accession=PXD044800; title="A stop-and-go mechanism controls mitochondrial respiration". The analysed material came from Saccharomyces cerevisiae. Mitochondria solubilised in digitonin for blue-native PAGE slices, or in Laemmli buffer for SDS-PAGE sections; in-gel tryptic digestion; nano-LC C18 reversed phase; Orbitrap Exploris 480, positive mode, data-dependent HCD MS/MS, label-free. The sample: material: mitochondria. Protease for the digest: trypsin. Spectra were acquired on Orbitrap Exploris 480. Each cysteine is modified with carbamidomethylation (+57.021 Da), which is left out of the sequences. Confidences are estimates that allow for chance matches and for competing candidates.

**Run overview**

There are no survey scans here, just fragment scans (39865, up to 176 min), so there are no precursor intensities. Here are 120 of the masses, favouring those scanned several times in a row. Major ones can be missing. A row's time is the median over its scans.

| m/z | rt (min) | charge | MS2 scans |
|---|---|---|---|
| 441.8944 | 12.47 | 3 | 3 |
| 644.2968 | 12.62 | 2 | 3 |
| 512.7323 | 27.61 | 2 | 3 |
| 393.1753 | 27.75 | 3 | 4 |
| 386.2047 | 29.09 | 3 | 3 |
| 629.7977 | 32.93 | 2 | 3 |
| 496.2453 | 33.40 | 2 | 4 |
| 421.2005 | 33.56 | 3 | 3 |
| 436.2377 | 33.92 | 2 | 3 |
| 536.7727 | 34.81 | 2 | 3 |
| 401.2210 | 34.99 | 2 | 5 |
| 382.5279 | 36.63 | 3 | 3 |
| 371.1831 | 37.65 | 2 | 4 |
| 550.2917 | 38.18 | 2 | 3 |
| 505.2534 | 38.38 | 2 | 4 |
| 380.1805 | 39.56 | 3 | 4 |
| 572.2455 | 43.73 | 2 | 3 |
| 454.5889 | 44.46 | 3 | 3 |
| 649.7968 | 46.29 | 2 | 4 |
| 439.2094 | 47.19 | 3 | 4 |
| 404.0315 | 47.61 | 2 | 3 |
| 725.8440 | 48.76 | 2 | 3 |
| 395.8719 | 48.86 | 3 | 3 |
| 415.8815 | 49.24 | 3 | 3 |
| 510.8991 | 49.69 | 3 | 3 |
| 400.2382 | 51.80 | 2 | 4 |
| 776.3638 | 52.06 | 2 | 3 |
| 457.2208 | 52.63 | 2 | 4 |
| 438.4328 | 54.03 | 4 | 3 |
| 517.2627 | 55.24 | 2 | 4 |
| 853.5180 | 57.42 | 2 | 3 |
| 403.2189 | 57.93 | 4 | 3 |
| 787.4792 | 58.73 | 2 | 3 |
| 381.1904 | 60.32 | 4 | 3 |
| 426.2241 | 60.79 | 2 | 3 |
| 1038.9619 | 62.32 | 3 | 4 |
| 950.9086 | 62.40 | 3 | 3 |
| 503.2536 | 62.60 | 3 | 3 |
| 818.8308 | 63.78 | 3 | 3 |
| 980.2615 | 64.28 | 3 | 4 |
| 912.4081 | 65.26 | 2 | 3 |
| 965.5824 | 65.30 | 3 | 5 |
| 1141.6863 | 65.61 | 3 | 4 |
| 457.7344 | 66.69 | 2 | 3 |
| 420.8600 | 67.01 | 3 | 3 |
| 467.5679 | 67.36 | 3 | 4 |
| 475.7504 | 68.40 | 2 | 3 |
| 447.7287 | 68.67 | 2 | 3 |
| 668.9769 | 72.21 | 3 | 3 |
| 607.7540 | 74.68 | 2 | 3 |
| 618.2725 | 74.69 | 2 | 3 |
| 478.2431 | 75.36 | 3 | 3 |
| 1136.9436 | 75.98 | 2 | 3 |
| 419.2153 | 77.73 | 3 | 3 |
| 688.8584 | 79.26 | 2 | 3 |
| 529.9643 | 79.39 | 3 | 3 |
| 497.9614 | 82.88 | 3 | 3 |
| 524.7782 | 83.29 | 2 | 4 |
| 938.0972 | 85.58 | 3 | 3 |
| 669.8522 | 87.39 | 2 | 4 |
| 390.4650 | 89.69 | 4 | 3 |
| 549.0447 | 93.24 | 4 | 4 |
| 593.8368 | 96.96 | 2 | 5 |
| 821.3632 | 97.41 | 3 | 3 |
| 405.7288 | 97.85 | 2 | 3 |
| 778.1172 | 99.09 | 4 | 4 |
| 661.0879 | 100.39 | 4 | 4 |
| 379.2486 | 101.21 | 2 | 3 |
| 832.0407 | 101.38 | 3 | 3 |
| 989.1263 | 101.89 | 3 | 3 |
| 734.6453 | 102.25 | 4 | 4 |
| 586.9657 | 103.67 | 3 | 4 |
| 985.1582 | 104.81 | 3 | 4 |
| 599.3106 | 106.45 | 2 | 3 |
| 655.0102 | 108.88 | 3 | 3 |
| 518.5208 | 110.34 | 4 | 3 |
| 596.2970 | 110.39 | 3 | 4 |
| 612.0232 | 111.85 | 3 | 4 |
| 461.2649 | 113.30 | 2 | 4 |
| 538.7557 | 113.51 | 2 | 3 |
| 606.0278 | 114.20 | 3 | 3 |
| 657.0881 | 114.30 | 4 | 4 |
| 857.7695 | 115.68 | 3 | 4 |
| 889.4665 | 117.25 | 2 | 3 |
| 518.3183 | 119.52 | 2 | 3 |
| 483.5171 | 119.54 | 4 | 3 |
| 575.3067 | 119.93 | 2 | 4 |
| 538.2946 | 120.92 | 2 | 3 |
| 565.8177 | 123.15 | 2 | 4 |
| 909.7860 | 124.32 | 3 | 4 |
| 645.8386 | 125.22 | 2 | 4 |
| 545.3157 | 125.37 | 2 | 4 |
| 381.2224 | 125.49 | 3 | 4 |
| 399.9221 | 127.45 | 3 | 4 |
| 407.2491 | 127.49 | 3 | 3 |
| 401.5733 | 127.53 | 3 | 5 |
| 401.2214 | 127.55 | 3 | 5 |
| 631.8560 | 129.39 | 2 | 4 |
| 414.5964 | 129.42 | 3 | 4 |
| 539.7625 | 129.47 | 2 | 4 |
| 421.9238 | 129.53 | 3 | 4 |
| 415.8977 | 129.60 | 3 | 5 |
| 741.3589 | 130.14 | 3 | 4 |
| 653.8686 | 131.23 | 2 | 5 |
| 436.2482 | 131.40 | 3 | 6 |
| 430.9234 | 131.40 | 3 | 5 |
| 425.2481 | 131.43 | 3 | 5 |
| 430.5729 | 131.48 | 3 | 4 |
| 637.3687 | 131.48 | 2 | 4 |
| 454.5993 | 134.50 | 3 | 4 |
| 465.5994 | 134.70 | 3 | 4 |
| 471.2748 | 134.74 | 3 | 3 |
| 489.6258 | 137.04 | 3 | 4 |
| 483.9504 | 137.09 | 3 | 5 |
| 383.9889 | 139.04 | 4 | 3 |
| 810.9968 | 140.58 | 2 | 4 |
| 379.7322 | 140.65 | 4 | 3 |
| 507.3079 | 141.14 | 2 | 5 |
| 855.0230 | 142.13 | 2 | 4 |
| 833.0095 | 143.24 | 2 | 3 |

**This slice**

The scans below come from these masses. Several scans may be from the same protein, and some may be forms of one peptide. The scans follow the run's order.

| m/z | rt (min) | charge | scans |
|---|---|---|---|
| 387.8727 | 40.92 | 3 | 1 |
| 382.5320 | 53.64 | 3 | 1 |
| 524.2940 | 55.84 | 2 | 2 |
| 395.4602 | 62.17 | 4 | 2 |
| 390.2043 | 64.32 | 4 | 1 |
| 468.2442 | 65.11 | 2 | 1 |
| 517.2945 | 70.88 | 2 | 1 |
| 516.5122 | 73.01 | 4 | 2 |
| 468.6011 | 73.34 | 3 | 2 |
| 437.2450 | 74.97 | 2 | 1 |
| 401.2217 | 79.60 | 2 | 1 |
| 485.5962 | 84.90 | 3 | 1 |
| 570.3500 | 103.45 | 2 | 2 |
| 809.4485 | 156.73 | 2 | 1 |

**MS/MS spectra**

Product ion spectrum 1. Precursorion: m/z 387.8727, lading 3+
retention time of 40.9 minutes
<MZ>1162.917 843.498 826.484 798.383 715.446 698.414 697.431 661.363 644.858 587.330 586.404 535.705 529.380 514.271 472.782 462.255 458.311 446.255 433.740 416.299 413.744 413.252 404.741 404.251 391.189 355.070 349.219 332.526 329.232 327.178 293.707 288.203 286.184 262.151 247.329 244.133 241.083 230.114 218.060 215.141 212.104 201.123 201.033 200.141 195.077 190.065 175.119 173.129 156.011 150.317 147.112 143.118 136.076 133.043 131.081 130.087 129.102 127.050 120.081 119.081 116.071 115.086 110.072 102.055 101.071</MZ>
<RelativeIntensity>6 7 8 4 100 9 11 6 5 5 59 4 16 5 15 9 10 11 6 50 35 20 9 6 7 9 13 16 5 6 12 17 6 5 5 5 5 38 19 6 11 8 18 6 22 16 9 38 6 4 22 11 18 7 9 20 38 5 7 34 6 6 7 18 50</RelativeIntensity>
Peptide call: GCTQEGILRK
Estimated confidence: very high
From: Small ribosomal subunit protein uS4m (NAM9, P27929)
Fragment matches: Imm-Q at 101.071, Imm-E at 102.055, y1-H2O at 129.102, y1-NH3 at 130.087, Imm-C(cam) at 133.043, y1 at 147.112, a2 at 190.065, y3-NH3++ at 200.141, int. TQ-H2O at 212.104, b2 at 218.060, int. TQ at 230.114, y2-NH3 at 286.184, y5++ at 293.707, y6-H2O++ at 349.219, y7-H2O++ at 413.252, y7-NH3++ at 413.744, y3 at 416.299, y8++ at 472.782, y4 at 529.380, y5 at 586.404, y6-H2O at 697.431, y6-NH3 at 698.414, y6 at 715.446, y7-NH3 at 826.484, y7 at 843.498

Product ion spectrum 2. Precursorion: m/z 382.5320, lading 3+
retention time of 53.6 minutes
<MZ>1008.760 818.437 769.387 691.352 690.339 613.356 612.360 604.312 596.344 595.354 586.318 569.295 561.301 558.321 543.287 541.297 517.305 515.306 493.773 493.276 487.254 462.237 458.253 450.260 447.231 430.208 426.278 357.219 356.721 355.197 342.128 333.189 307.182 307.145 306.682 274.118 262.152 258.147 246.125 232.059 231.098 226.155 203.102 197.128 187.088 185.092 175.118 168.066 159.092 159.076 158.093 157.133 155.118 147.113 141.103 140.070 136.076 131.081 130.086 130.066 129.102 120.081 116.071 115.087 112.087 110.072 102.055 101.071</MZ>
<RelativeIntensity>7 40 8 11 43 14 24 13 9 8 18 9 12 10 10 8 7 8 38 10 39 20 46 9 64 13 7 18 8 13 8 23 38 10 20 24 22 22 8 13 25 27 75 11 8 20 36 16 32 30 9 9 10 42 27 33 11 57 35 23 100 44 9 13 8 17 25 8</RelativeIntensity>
Peptide call: TEPKEVWEK
Estimated confidence: very high
From: Small ribosomal subunit protein uS4m (NAM9, P27929)
Fragment matches: Imm-E at 102.055, y1-H2O at 129.102, y2-NH3++ at 130.066, y1-NH3 at 130.086, y1 at 147.113, Imm-W at 159.092, a2 at 203.102, b2 at 231.098, y2-H2O at 258.147, int. EPK at 355.197, y7++ at 458.253, y3 at 462.237, y4-H2O at 543.287, y4 at 561.301, y5 at 690.339, int. PKEVWE at 769.387, y6 at 818.437

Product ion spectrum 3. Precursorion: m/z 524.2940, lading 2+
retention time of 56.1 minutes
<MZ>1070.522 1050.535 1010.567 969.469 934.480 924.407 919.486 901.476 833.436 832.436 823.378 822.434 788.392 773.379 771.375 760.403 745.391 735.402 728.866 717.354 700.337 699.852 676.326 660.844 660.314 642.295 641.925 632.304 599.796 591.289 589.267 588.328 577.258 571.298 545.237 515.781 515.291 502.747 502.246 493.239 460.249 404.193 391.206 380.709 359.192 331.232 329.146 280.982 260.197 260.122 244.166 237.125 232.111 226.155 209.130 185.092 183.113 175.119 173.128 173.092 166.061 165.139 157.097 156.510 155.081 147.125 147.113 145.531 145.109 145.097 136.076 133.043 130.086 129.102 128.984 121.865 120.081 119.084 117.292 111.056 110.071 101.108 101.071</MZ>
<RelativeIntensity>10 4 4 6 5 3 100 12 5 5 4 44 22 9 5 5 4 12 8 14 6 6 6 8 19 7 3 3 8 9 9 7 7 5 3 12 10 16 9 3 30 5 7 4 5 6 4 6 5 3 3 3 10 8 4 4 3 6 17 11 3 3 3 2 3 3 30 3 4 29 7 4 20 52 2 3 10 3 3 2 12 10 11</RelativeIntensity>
Peptide call: KPSFQEALK
Estimated confidence: very high
From: Small ribosomal subunit protein uS4m (NAM9, P27929)
Fragment matches: Imm-Q at 101.071, a1 at 101.108, Imm-F at 120.081, y1-H2O at 129.102, y1-NH3 at 130.086, y1 at 147.113, int. PS-CO at 157.097, int. PS at 185.092, b2-NH3 at 209.130, b2 at 226.155, y2 at 260.197, int. QEA at 329.146, y3 at 331.232, parent-H2O++ at 515.291, parent-NH3++ at 515.781, y5 at 588.328, b6 at 717.354, y6 at 735.402, b7 at 788.392, y7 at 822.434, b8 at 901.476, y8 at 919.486

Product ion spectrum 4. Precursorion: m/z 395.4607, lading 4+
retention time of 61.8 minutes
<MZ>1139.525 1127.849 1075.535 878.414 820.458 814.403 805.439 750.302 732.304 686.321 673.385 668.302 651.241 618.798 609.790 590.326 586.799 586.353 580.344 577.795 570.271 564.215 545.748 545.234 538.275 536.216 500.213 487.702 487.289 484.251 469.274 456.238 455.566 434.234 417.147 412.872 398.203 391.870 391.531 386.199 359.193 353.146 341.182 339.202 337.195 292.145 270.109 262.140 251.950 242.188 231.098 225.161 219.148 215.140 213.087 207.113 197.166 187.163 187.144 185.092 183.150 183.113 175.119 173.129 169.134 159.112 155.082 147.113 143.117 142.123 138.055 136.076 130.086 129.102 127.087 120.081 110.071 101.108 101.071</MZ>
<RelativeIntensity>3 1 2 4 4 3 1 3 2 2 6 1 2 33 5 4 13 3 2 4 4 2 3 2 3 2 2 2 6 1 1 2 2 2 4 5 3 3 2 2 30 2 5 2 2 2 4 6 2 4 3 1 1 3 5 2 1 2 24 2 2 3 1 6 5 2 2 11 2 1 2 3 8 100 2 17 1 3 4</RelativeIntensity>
Peptide call: TLKPGDM[+15.9949]FSVKPDK
Estimated confidence: very high
From: Small ribosomal subunit protein uS4m (NAM9, P27929)
Fragment matches: Imm-K at 101.108, Imm-F at 120.081, int. PG-CO at 127.087, y1-H2O at 129.102, y1-NH3 at 130.086, y1 at 147.113, int. PG at 155.082, int. PD-CO at 185.092, a2 at 187.144, int. PD at 213.087, b2 at 215.140, int. LK at 242.188, y2 at 262.140, int. PGD at 270.109, y6++ at 337.195, y3-H2O at 341.182, y3 at 359.193, int. KPGD at 398.203, y11+++ at 412.872, int. PGDM[+15.9949] at 417.147, y12+++ at 455.566, y4-H2O at 469.274, y8++ at 484.251, y4 at 487.289, y10-CH4SO++ at 538.275, int. PGDM[+15.9949]F at 564.215, y10++ at 570.271, y5 at 586.353, y11-CH4SO++ at 586.799, y11-H2O++ at 609.790, y11++ at 618.798, int. PGDM[+15.9949]FS at 651.241, y6 at 673.385, y7 at 820.458, y10-CH4SO at 1075.535, y10 at 1139.525

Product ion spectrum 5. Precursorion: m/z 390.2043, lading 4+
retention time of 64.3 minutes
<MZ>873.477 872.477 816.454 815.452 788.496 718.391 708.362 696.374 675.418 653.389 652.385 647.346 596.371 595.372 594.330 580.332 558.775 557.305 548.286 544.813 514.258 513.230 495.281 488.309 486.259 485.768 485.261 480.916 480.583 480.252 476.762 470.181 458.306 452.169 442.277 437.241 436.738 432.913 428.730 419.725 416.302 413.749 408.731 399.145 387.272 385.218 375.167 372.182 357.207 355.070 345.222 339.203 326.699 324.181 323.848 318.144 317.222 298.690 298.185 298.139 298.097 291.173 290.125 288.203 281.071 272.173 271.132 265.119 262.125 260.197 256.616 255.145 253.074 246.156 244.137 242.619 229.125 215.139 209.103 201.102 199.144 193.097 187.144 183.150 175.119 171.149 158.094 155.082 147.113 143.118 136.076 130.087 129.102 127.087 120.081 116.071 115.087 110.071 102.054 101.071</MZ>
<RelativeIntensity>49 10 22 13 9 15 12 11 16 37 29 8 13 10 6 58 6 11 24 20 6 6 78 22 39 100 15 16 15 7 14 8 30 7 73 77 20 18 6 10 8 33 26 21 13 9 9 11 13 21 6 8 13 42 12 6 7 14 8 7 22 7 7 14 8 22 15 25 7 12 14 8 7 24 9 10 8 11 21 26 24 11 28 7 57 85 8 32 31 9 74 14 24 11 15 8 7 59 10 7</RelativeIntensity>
Peptide call: TCHAVYLRDPVAR
Estimated confidence: very high
From: Small ribosomal subunit protein uS4m (NAM9, P27929)
Fragment matches: Imm-H at 110.071, Imm-Y at 136.076, y1-NH3 at 158.094, y1 at 175.119, y2-NH3 at 229.125, y2 at 246.156, y3 at 345.222, y6++ at 357.207, int. LRD at 385.218, b3 at 399.145, y7++ at 413.749, y11+++ at 432.913, y4 at 442.277, b4-H2O at 452.169, b4 at 470.181, y12+++ at 486.259, y8++ at 495.281, y9++ at 544.813, int. YLRD at 548.286, y5 at 557.305, b9++ at 558.775, y10++ at 580.332, y6-NH3 at 696.374

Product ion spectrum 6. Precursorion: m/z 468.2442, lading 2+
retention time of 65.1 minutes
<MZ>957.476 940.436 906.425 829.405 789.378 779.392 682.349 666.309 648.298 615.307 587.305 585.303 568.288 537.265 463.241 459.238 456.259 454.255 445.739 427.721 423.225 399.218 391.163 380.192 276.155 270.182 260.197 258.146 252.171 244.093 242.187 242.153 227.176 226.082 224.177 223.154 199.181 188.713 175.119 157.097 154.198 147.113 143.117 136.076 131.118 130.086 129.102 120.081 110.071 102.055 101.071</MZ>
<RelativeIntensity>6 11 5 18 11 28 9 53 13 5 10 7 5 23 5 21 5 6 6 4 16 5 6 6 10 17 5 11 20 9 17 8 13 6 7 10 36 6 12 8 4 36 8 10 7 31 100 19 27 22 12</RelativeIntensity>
Peptide call: [+27.9949]-KLENFEK
Estimated confidence: high
Alternatives: K[+27.9949]LENFEK [very low]
Same sequence; the site is what is uncertain.
From: Small ribosomal subunit protein uS4m (NAM9, P27929)
Fragment matches for the leading candidate: Imm-E at 102.055, Imm-F at 120.081, a1 at 129.102, y1-NH3 at 130.086, y1 at 147.113, b1 at 157.097, int. EN-H2O at 226.082, a2 at 242.187, int. EN at 244.093, b2-H2O at 252.171, y2-H2O at 258.146, b2 at 270.182, y2 at 276.155, int. ENF at 391.163, y3 at 423.225, parent-H2O++ at 459.238, y4 at 537.265, y5-H2O at 648.298, y5 at 666.309, y6 at 779.392, b6 at 789.378

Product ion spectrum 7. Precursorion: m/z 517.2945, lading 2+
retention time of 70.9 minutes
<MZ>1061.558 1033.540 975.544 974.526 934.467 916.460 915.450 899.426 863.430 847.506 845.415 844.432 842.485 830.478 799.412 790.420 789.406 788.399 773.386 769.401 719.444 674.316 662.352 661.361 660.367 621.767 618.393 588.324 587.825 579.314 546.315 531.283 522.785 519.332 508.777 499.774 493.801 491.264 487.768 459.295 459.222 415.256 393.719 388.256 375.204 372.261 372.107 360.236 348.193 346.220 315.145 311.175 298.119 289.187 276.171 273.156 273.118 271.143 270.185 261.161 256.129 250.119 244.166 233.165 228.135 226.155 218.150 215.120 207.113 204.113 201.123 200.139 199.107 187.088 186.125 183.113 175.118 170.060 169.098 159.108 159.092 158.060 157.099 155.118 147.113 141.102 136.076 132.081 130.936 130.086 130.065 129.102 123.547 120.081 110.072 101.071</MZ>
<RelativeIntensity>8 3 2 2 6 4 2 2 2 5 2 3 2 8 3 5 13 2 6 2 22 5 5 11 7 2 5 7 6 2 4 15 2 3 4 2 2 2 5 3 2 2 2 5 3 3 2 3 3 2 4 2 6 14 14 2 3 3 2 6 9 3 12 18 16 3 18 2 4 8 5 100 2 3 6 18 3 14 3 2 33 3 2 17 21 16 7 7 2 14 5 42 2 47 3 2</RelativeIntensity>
Peptide call: WQTVFKPK
Estimated confidence: very high
From: Small ribosomal subunit protein uS4m (NAM9, P27929)
Fragment matches: Imm-Q at 101.071, Imm-F at 120.081, y1-H2O at 129.102, y1-NH3 at 130.086, y1 at 147.113, Imm-W at 159.092, y2-H2O at 226.155, y2 at 244.166, b2-NH3 at 298.119, b2 at 315.145, int. TVF at 348.193, y3 at 372.261, y7-H2O++ at 415.256, parent-NH3++ at 508.777, y4 at 519.332, y5 at 618.393, y6 at 719.444, b6 at 790.420, y7-NH3 at 830.478, y7 at 847.506

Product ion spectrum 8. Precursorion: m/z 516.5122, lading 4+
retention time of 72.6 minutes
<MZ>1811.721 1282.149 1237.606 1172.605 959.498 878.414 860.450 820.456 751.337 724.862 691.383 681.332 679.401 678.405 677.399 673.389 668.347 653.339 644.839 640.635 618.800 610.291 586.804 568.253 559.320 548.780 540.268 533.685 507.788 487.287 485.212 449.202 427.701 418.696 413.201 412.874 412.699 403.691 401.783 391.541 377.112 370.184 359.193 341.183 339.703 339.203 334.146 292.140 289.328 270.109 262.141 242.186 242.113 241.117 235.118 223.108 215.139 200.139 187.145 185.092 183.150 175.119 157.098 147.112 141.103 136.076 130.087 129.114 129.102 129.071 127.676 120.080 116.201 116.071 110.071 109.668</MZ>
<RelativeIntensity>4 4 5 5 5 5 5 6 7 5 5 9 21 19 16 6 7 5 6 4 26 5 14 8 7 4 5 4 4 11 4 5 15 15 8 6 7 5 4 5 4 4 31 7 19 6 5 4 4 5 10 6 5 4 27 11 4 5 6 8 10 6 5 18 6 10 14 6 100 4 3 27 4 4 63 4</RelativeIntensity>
Compared with scan 4, the neutral mass is about 484.21 Da heavier. Shared peaks include that scan's y1, y2, y3, y4, y6, y7, y11++ and y11+++.
Peptide call: HPSYTLKPGDM[+15.9949]FSVKPDK
Estimated confidence: very high
From: Small ribosomal subunit protein uS4m (NAM9, P27929)
Fragment matches: Imm-H at 110.071, Imm-F at 120.080, y1-H2O at 129.102, y1-NH3 at 130.087, Imm-Y at 136.076, y1 at 147.112, b2 at 235.118, y2 at 262.141, int. PGD at 270.109, y3-H2O at 341.183, y3 at 359.193, y11+++ at 412.874, int. PSYT at 449.202, b4 at 485.212, y4 at 487.287, b10-NH3++ at 540.268, b10++ at 548.780, b5-H2O at 568.253, y11-CH4SO++ at 586.804, y11-NH3++ at 610.291, y11++ at 618.800, y6 at 673.389, b6-H2O at 681.332, y7 at 820.456

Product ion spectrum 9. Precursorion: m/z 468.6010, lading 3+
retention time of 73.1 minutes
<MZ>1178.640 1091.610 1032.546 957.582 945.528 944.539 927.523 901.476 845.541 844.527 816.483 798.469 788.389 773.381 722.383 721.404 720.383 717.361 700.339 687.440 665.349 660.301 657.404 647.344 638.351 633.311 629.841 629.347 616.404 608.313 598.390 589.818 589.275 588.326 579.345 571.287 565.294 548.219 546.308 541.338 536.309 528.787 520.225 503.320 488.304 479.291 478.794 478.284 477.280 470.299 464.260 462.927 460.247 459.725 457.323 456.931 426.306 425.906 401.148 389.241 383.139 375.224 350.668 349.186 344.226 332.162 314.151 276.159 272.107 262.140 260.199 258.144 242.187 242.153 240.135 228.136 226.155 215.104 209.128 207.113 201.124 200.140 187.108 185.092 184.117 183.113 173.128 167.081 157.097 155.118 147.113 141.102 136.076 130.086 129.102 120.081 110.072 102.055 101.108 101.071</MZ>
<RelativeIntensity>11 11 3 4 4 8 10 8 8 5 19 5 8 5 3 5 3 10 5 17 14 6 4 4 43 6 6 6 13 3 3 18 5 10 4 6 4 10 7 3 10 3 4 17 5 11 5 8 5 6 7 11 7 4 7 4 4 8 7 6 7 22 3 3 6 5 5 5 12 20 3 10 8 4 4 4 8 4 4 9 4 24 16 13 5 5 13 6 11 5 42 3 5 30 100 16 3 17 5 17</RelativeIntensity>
Compared with scan 3, the neutral mass is about 356.21 Da heavier. Shared peaks include scan 3's b2, b6, b7, b8 and y1. Moved by the same mass: that scan's y2 to 616.404 (y5 here), y3 to 687.440 (y6 here), y5 to 944.539 (y8 here), y6 to 1091.610 (y9 here), y7 to 1178.640 (y10 here).
Peptide call: KPSFQEALKIDK
Estimated confidence: very high
From: Small ribosomal subunit protein uS4m (NAM9, P27929)
Fragment matches: Imm-Q at 101.071, a1 at 101.108, Imm-E at 102.055, Imm-F at 120.081, y1-H2O at 129.102, y1-NH3 at 130.086, y1 at 147.113, b3++ at 157.097, int. PS-H2O at 167.081, int. PS at 185.092, b2-NH3 at 209.128, b2 at 226.155, int. LK at 242.187, y2 at 262.140, int. PSF-H2O at 314.151, int. PSF at 332.162, y6++ at 344.226, b6-NH3++ at 350.668, y3 at 375.224, y11+++ at 425.906, int. ALKI at 426.306, parent-NH3+++ at 462.927, y8-NH3++ at 464.260, int. LKID at 470.299, y4 at 503.320, y9++ at 546.308, b5-NH3 at 571.287, y10++ at 589.818, y5-H2O at 598.390, y5 at 616.404, b11++ at 629.347, y11-NH3++ at 629.841, y11++ at 638.351, int. PSFQEA at 660.301, y6 at 687.440, b6 at 717.361, b7 at 788.389, y7-H2O at 798.469, y7 at 816.483, b8 at 901.476, y8-NH3 at 927.523, y8 at 944.539, y9 at 1091.610, y10 at 1178.640

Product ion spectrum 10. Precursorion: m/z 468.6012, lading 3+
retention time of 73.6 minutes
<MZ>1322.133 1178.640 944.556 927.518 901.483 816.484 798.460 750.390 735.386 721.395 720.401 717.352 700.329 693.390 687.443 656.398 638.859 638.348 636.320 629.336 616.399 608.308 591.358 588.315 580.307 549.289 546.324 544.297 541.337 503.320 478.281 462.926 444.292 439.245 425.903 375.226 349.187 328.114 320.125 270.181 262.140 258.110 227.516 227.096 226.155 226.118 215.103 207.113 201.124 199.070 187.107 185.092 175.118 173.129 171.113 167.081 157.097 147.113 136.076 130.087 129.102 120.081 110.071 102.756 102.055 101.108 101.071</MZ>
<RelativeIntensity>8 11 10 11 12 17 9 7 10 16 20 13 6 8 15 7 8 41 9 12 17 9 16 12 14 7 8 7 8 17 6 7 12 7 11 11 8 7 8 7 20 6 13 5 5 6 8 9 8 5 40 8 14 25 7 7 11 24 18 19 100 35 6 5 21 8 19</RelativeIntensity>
Same precursor as scan 9. Recurring here: scan 9's y4, y5, y6, y7, y8, y10, y11++ and y11+++.
Peptide call: KPSFQEALKIDK
Estimated confidence: very high
From: Small ribosomal subunit protein uS4m (NAM9, P27929)
Fragment matches: Imm-Q at 101.071, a1 at 101.108, Imm-E at 102.055, Imm-F at 120.081, y1-H2O at 129.102, y1-NH3 at 130.087, y1 at 147.113, b3++ at 157.097, b2 at 226.155, y2 at 262.140, y3 at 375.226, y11+++ at 425.903, parent-NH3+++ at 462.926, y4 at 503.320, b5 at 588.315, y5 at 616.399, b11++ at 629.336, y11++ at 638.348, y6 at 687.443, b6-NH3 at 700.329, b6 at 717.352, y7-H2O at 798.460, y7 at 816.484, b8 at 901.483, y8-NH3 at 927.518, y8 at 944.556, y10 at 1178.640

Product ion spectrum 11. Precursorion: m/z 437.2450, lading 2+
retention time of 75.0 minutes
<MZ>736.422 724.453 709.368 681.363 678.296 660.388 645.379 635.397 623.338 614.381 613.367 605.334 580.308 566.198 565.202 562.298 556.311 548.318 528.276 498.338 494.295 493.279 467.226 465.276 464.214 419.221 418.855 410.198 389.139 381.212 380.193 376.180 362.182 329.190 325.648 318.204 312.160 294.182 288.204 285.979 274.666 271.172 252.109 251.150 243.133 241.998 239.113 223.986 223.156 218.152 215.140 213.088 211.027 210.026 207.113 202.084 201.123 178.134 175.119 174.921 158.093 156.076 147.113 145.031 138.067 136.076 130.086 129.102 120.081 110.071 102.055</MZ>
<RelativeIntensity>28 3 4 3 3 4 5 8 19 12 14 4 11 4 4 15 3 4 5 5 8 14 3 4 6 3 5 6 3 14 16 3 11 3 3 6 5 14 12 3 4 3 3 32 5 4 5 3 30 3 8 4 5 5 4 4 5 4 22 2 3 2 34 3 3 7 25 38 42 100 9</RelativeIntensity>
Peptide call: HLEISFK
Estimated confidence: very high
From: Small ribosomal subunit protein uS4m (NAM9, P27929)
Fragment matches: Imm-E at 102.055, Imm-H at 110.071, Imm-F at 120.081, y1-H2O at 129.102, y1-NH3 at 130.086, y1 at 147.113, int. IS at 201.123, int. LE-CO at 215.140, a2 at 223.156, int. LE at 243.133, b2 at 251.150, y2 at 294.182, b3-H2O at 362.182, b3 at 380.193, y3 at 381.212, b4 at 493.279, y4 at 494.295, b5-H2O at 562.298, b5 at 580.308, y5-H2O at 605.334, y5 at 623.338, b6-H2O at 709.368, y6 at 736.422

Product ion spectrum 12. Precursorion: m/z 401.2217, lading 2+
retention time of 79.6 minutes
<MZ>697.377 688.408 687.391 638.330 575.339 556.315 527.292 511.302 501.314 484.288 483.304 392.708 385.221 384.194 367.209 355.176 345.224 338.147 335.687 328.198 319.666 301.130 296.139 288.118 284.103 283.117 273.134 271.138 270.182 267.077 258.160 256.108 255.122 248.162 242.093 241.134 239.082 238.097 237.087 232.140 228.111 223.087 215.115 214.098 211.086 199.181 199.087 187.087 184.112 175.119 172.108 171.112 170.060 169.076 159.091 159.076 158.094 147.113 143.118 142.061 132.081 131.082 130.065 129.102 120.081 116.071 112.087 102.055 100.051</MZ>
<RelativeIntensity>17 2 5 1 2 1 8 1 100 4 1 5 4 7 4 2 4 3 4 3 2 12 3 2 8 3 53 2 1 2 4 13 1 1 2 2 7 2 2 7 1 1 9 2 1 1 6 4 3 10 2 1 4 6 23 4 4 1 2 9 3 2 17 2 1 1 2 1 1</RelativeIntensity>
Peptide call: NWVGLGR
Estimated confidence: very high
From: Altered inheritance rate of mitochondria protein 25 (AIM25, P47140)
Fragment matches: Imm-R-NH3 at 112.087, int. GL-CO at 143.118, y1-NH3 at 158.094, Imm-W at 159.091, int. GL at 171.112, y1 at 175.119, y2-NH3 at 215.115, y2 at 232.140, int. VGL at 270.182, a2 at 273.134, b2-H2O at 283.117, b2-NH3 at 284.103, b2 at 301.130, y3-NH3 at 328.198, y6-NH3++ at 335.687, y3 at 345.224, y4-NH3 at 385.221, parent-NH3++ at 392.708, y5-NH3 at 484.288, y5 at 501.314, y6 at 687.391

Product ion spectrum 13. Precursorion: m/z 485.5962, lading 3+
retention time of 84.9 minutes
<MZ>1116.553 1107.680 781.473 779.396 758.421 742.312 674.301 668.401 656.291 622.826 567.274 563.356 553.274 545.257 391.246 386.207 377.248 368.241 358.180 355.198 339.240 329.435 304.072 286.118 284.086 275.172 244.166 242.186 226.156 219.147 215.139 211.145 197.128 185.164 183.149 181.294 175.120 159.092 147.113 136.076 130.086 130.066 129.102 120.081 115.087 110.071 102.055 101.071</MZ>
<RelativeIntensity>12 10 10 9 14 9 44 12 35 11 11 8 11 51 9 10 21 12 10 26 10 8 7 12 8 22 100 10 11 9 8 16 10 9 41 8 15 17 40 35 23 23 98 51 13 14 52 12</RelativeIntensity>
Peptide call: PIKLSELEGDEPK
Estimated confidence: very high
From: Small ribosomal subunit protein uS4m (NAM9, P27929)
Fragment matches: Imm-E at 102.055, y1-H2O at 129.102, y1-NH3 at 130.086, y1 at 147.113, a2 at 183.149, b2 at 211.145, y2-H2O at 226.156, int. IK at 242.186, y2 at 244.166, b3 at 339.240, y3-H2O at 355.198, b7++ at 391.246, y5 at 545.257, y11++ at 622.826, y6-H2O at 656.291, b6 at 668.401, y6 at 674.301, b7 at 781.473, y10 at 1116.553

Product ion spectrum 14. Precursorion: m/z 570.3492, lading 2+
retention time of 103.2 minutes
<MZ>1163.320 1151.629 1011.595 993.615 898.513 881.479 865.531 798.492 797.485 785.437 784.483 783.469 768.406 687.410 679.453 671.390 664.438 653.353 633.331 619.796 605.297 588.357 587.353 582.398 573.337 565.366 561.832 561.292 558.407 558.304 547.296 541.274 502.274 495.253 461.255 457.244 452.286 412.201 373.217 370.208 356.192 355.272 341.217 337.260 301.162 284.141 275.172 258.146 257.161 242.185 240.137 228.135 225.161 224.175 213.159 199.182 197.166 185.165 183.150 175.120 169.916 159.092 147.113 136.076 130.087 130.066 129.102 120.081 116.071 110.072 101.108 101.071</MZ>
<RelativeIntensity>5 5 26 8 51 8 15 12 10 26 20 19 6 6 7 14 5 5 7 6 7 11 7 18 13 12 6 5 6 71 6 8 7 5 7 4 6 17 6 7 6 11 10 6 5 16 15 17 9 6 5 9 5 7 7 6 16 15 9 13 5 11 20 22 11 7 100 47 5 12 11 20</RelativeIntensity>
Peptide call: KLINLPWQK
Estimated confidence: very high
From: Small ribosomal subunit protein uS4m (NAM9, P27929)
Fragment matches: Imm-Q at 101.071, a1 at 101.108, y1-H2O at 129.102, y1-NH3 at 130.087, y1 at 147.113, Imm-W at 159.092, b2-H2O at 224.175, b2-NH3 at 225.161, int. IN at 228.135, b2 at 242.185, y2-H2O at 257.161, y2-NH3 at 258.146, y2 at 275.172, int. PW at 284.141, b3-H2O at 337.260, int. LIN at 341.217, b3 at 355.272, int. PWQ at 412.201, b4-NH3 at 452.286, y3 at 461.255, y4-NH3 at 541.274, y4 at 558.304, parent-NH3++ at 561.832, b5-NH3 at 565.366, b5 at 582.398, y5 at 671.390, b6 at 679.453, y6-NH3 at 768.406, y6 at 785.437, b7 at 865.531, y7-NH3 at 881.479, y7 at 898.513, y8 at 1011.595

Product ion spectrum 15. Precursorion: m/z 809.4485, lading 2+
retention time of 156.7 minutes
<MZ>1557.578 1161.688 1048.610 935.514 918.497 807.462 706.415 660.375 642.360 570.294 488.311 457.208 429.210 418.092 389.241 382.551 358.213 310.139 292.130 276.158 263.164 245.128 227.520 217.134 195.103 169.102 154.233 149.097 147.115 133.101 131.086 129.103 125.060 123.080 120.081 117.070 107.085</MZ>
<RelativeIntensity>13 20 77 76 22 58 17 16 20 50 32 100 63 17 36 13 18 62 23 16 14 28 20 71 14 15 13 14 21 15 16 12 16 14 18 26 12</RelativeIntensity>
Peptide call: [-18.0106]-ETPFLLQTFAVLEK
Estimated confidence: moderate
From: Small ribosomal subunit protein uS4m (NAM9, P27929), if the peptide is right
Fragment matches: Imm-F at 120.081, y1-H2O at 129.103, y1 at 147.115, int. PF-CO at 217.134, int. PF at 245.128, y2 at 276.158, b3-H2O at 292.130, b3 at 310.139, int. PFL at 358.213, y3 at 389.241, b4 at 457.208, y4 at 488.311, b5 at 570.294, y6 at 706.415, y7 at 807.462, y8-NH3 at 918.497, y8 at 935.514, y9 at 1048.610, y10 at 1161.688

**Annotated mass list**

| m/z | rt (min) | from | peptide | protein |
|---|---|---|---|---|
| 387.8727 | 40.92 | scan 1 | GCTQEGILRK | NAM9 |
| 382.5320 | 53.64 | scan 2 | TEPKEVWEK | NAM9 |
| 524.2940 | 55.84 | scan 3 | KPSFQEALK | NAM9 |
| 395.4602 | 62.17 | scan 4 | TLKPGDM[+15.9949]FSVKPDK | NAM9 |
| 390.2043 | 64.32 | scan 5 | TCHAVYLRDPVAR | NAM9 |
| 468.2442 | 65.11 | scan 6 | [+27.9949]-KLENFEK (site uncertain) | NAM9 |
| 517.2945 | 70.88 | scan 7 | WQTVFKPK | NAM9 |
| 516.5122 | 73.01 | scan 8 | HPSYTLKPGDM[+15.9949]FSVKPDK | NAM9 |
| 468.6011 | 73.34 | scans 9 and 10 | KPSFQEALKIDK | NAM9 |
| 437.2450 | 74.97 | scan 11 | HLEISFK | NAM9 |
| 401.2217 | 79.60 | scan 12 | NWVGLGR | AIM25 |
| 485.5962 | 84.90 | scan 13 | PIKLSELEGDEPK | NAM9 |
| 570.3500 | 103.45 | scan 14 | KLINLPWQK | NAM9 |
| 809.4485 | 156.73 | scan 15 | [-18.0106]-ETPFLLQTFAVLEK (uncertain) | NAM9, if the peptide is right |

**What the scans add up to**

- Scans 1, 2, 3, 4, 5, 6, 7, 8, 9, 10, 11, 13 and 14: 12 peptides of Small ribosomal subunit protein uS4m (NAM9, P27929). These scans cover residues 65-72, 139-156, 165-176, 191-206, 238-247, 385-397, 400-408 and 440-459 of its 486 residues. Scan 15 may belong here too.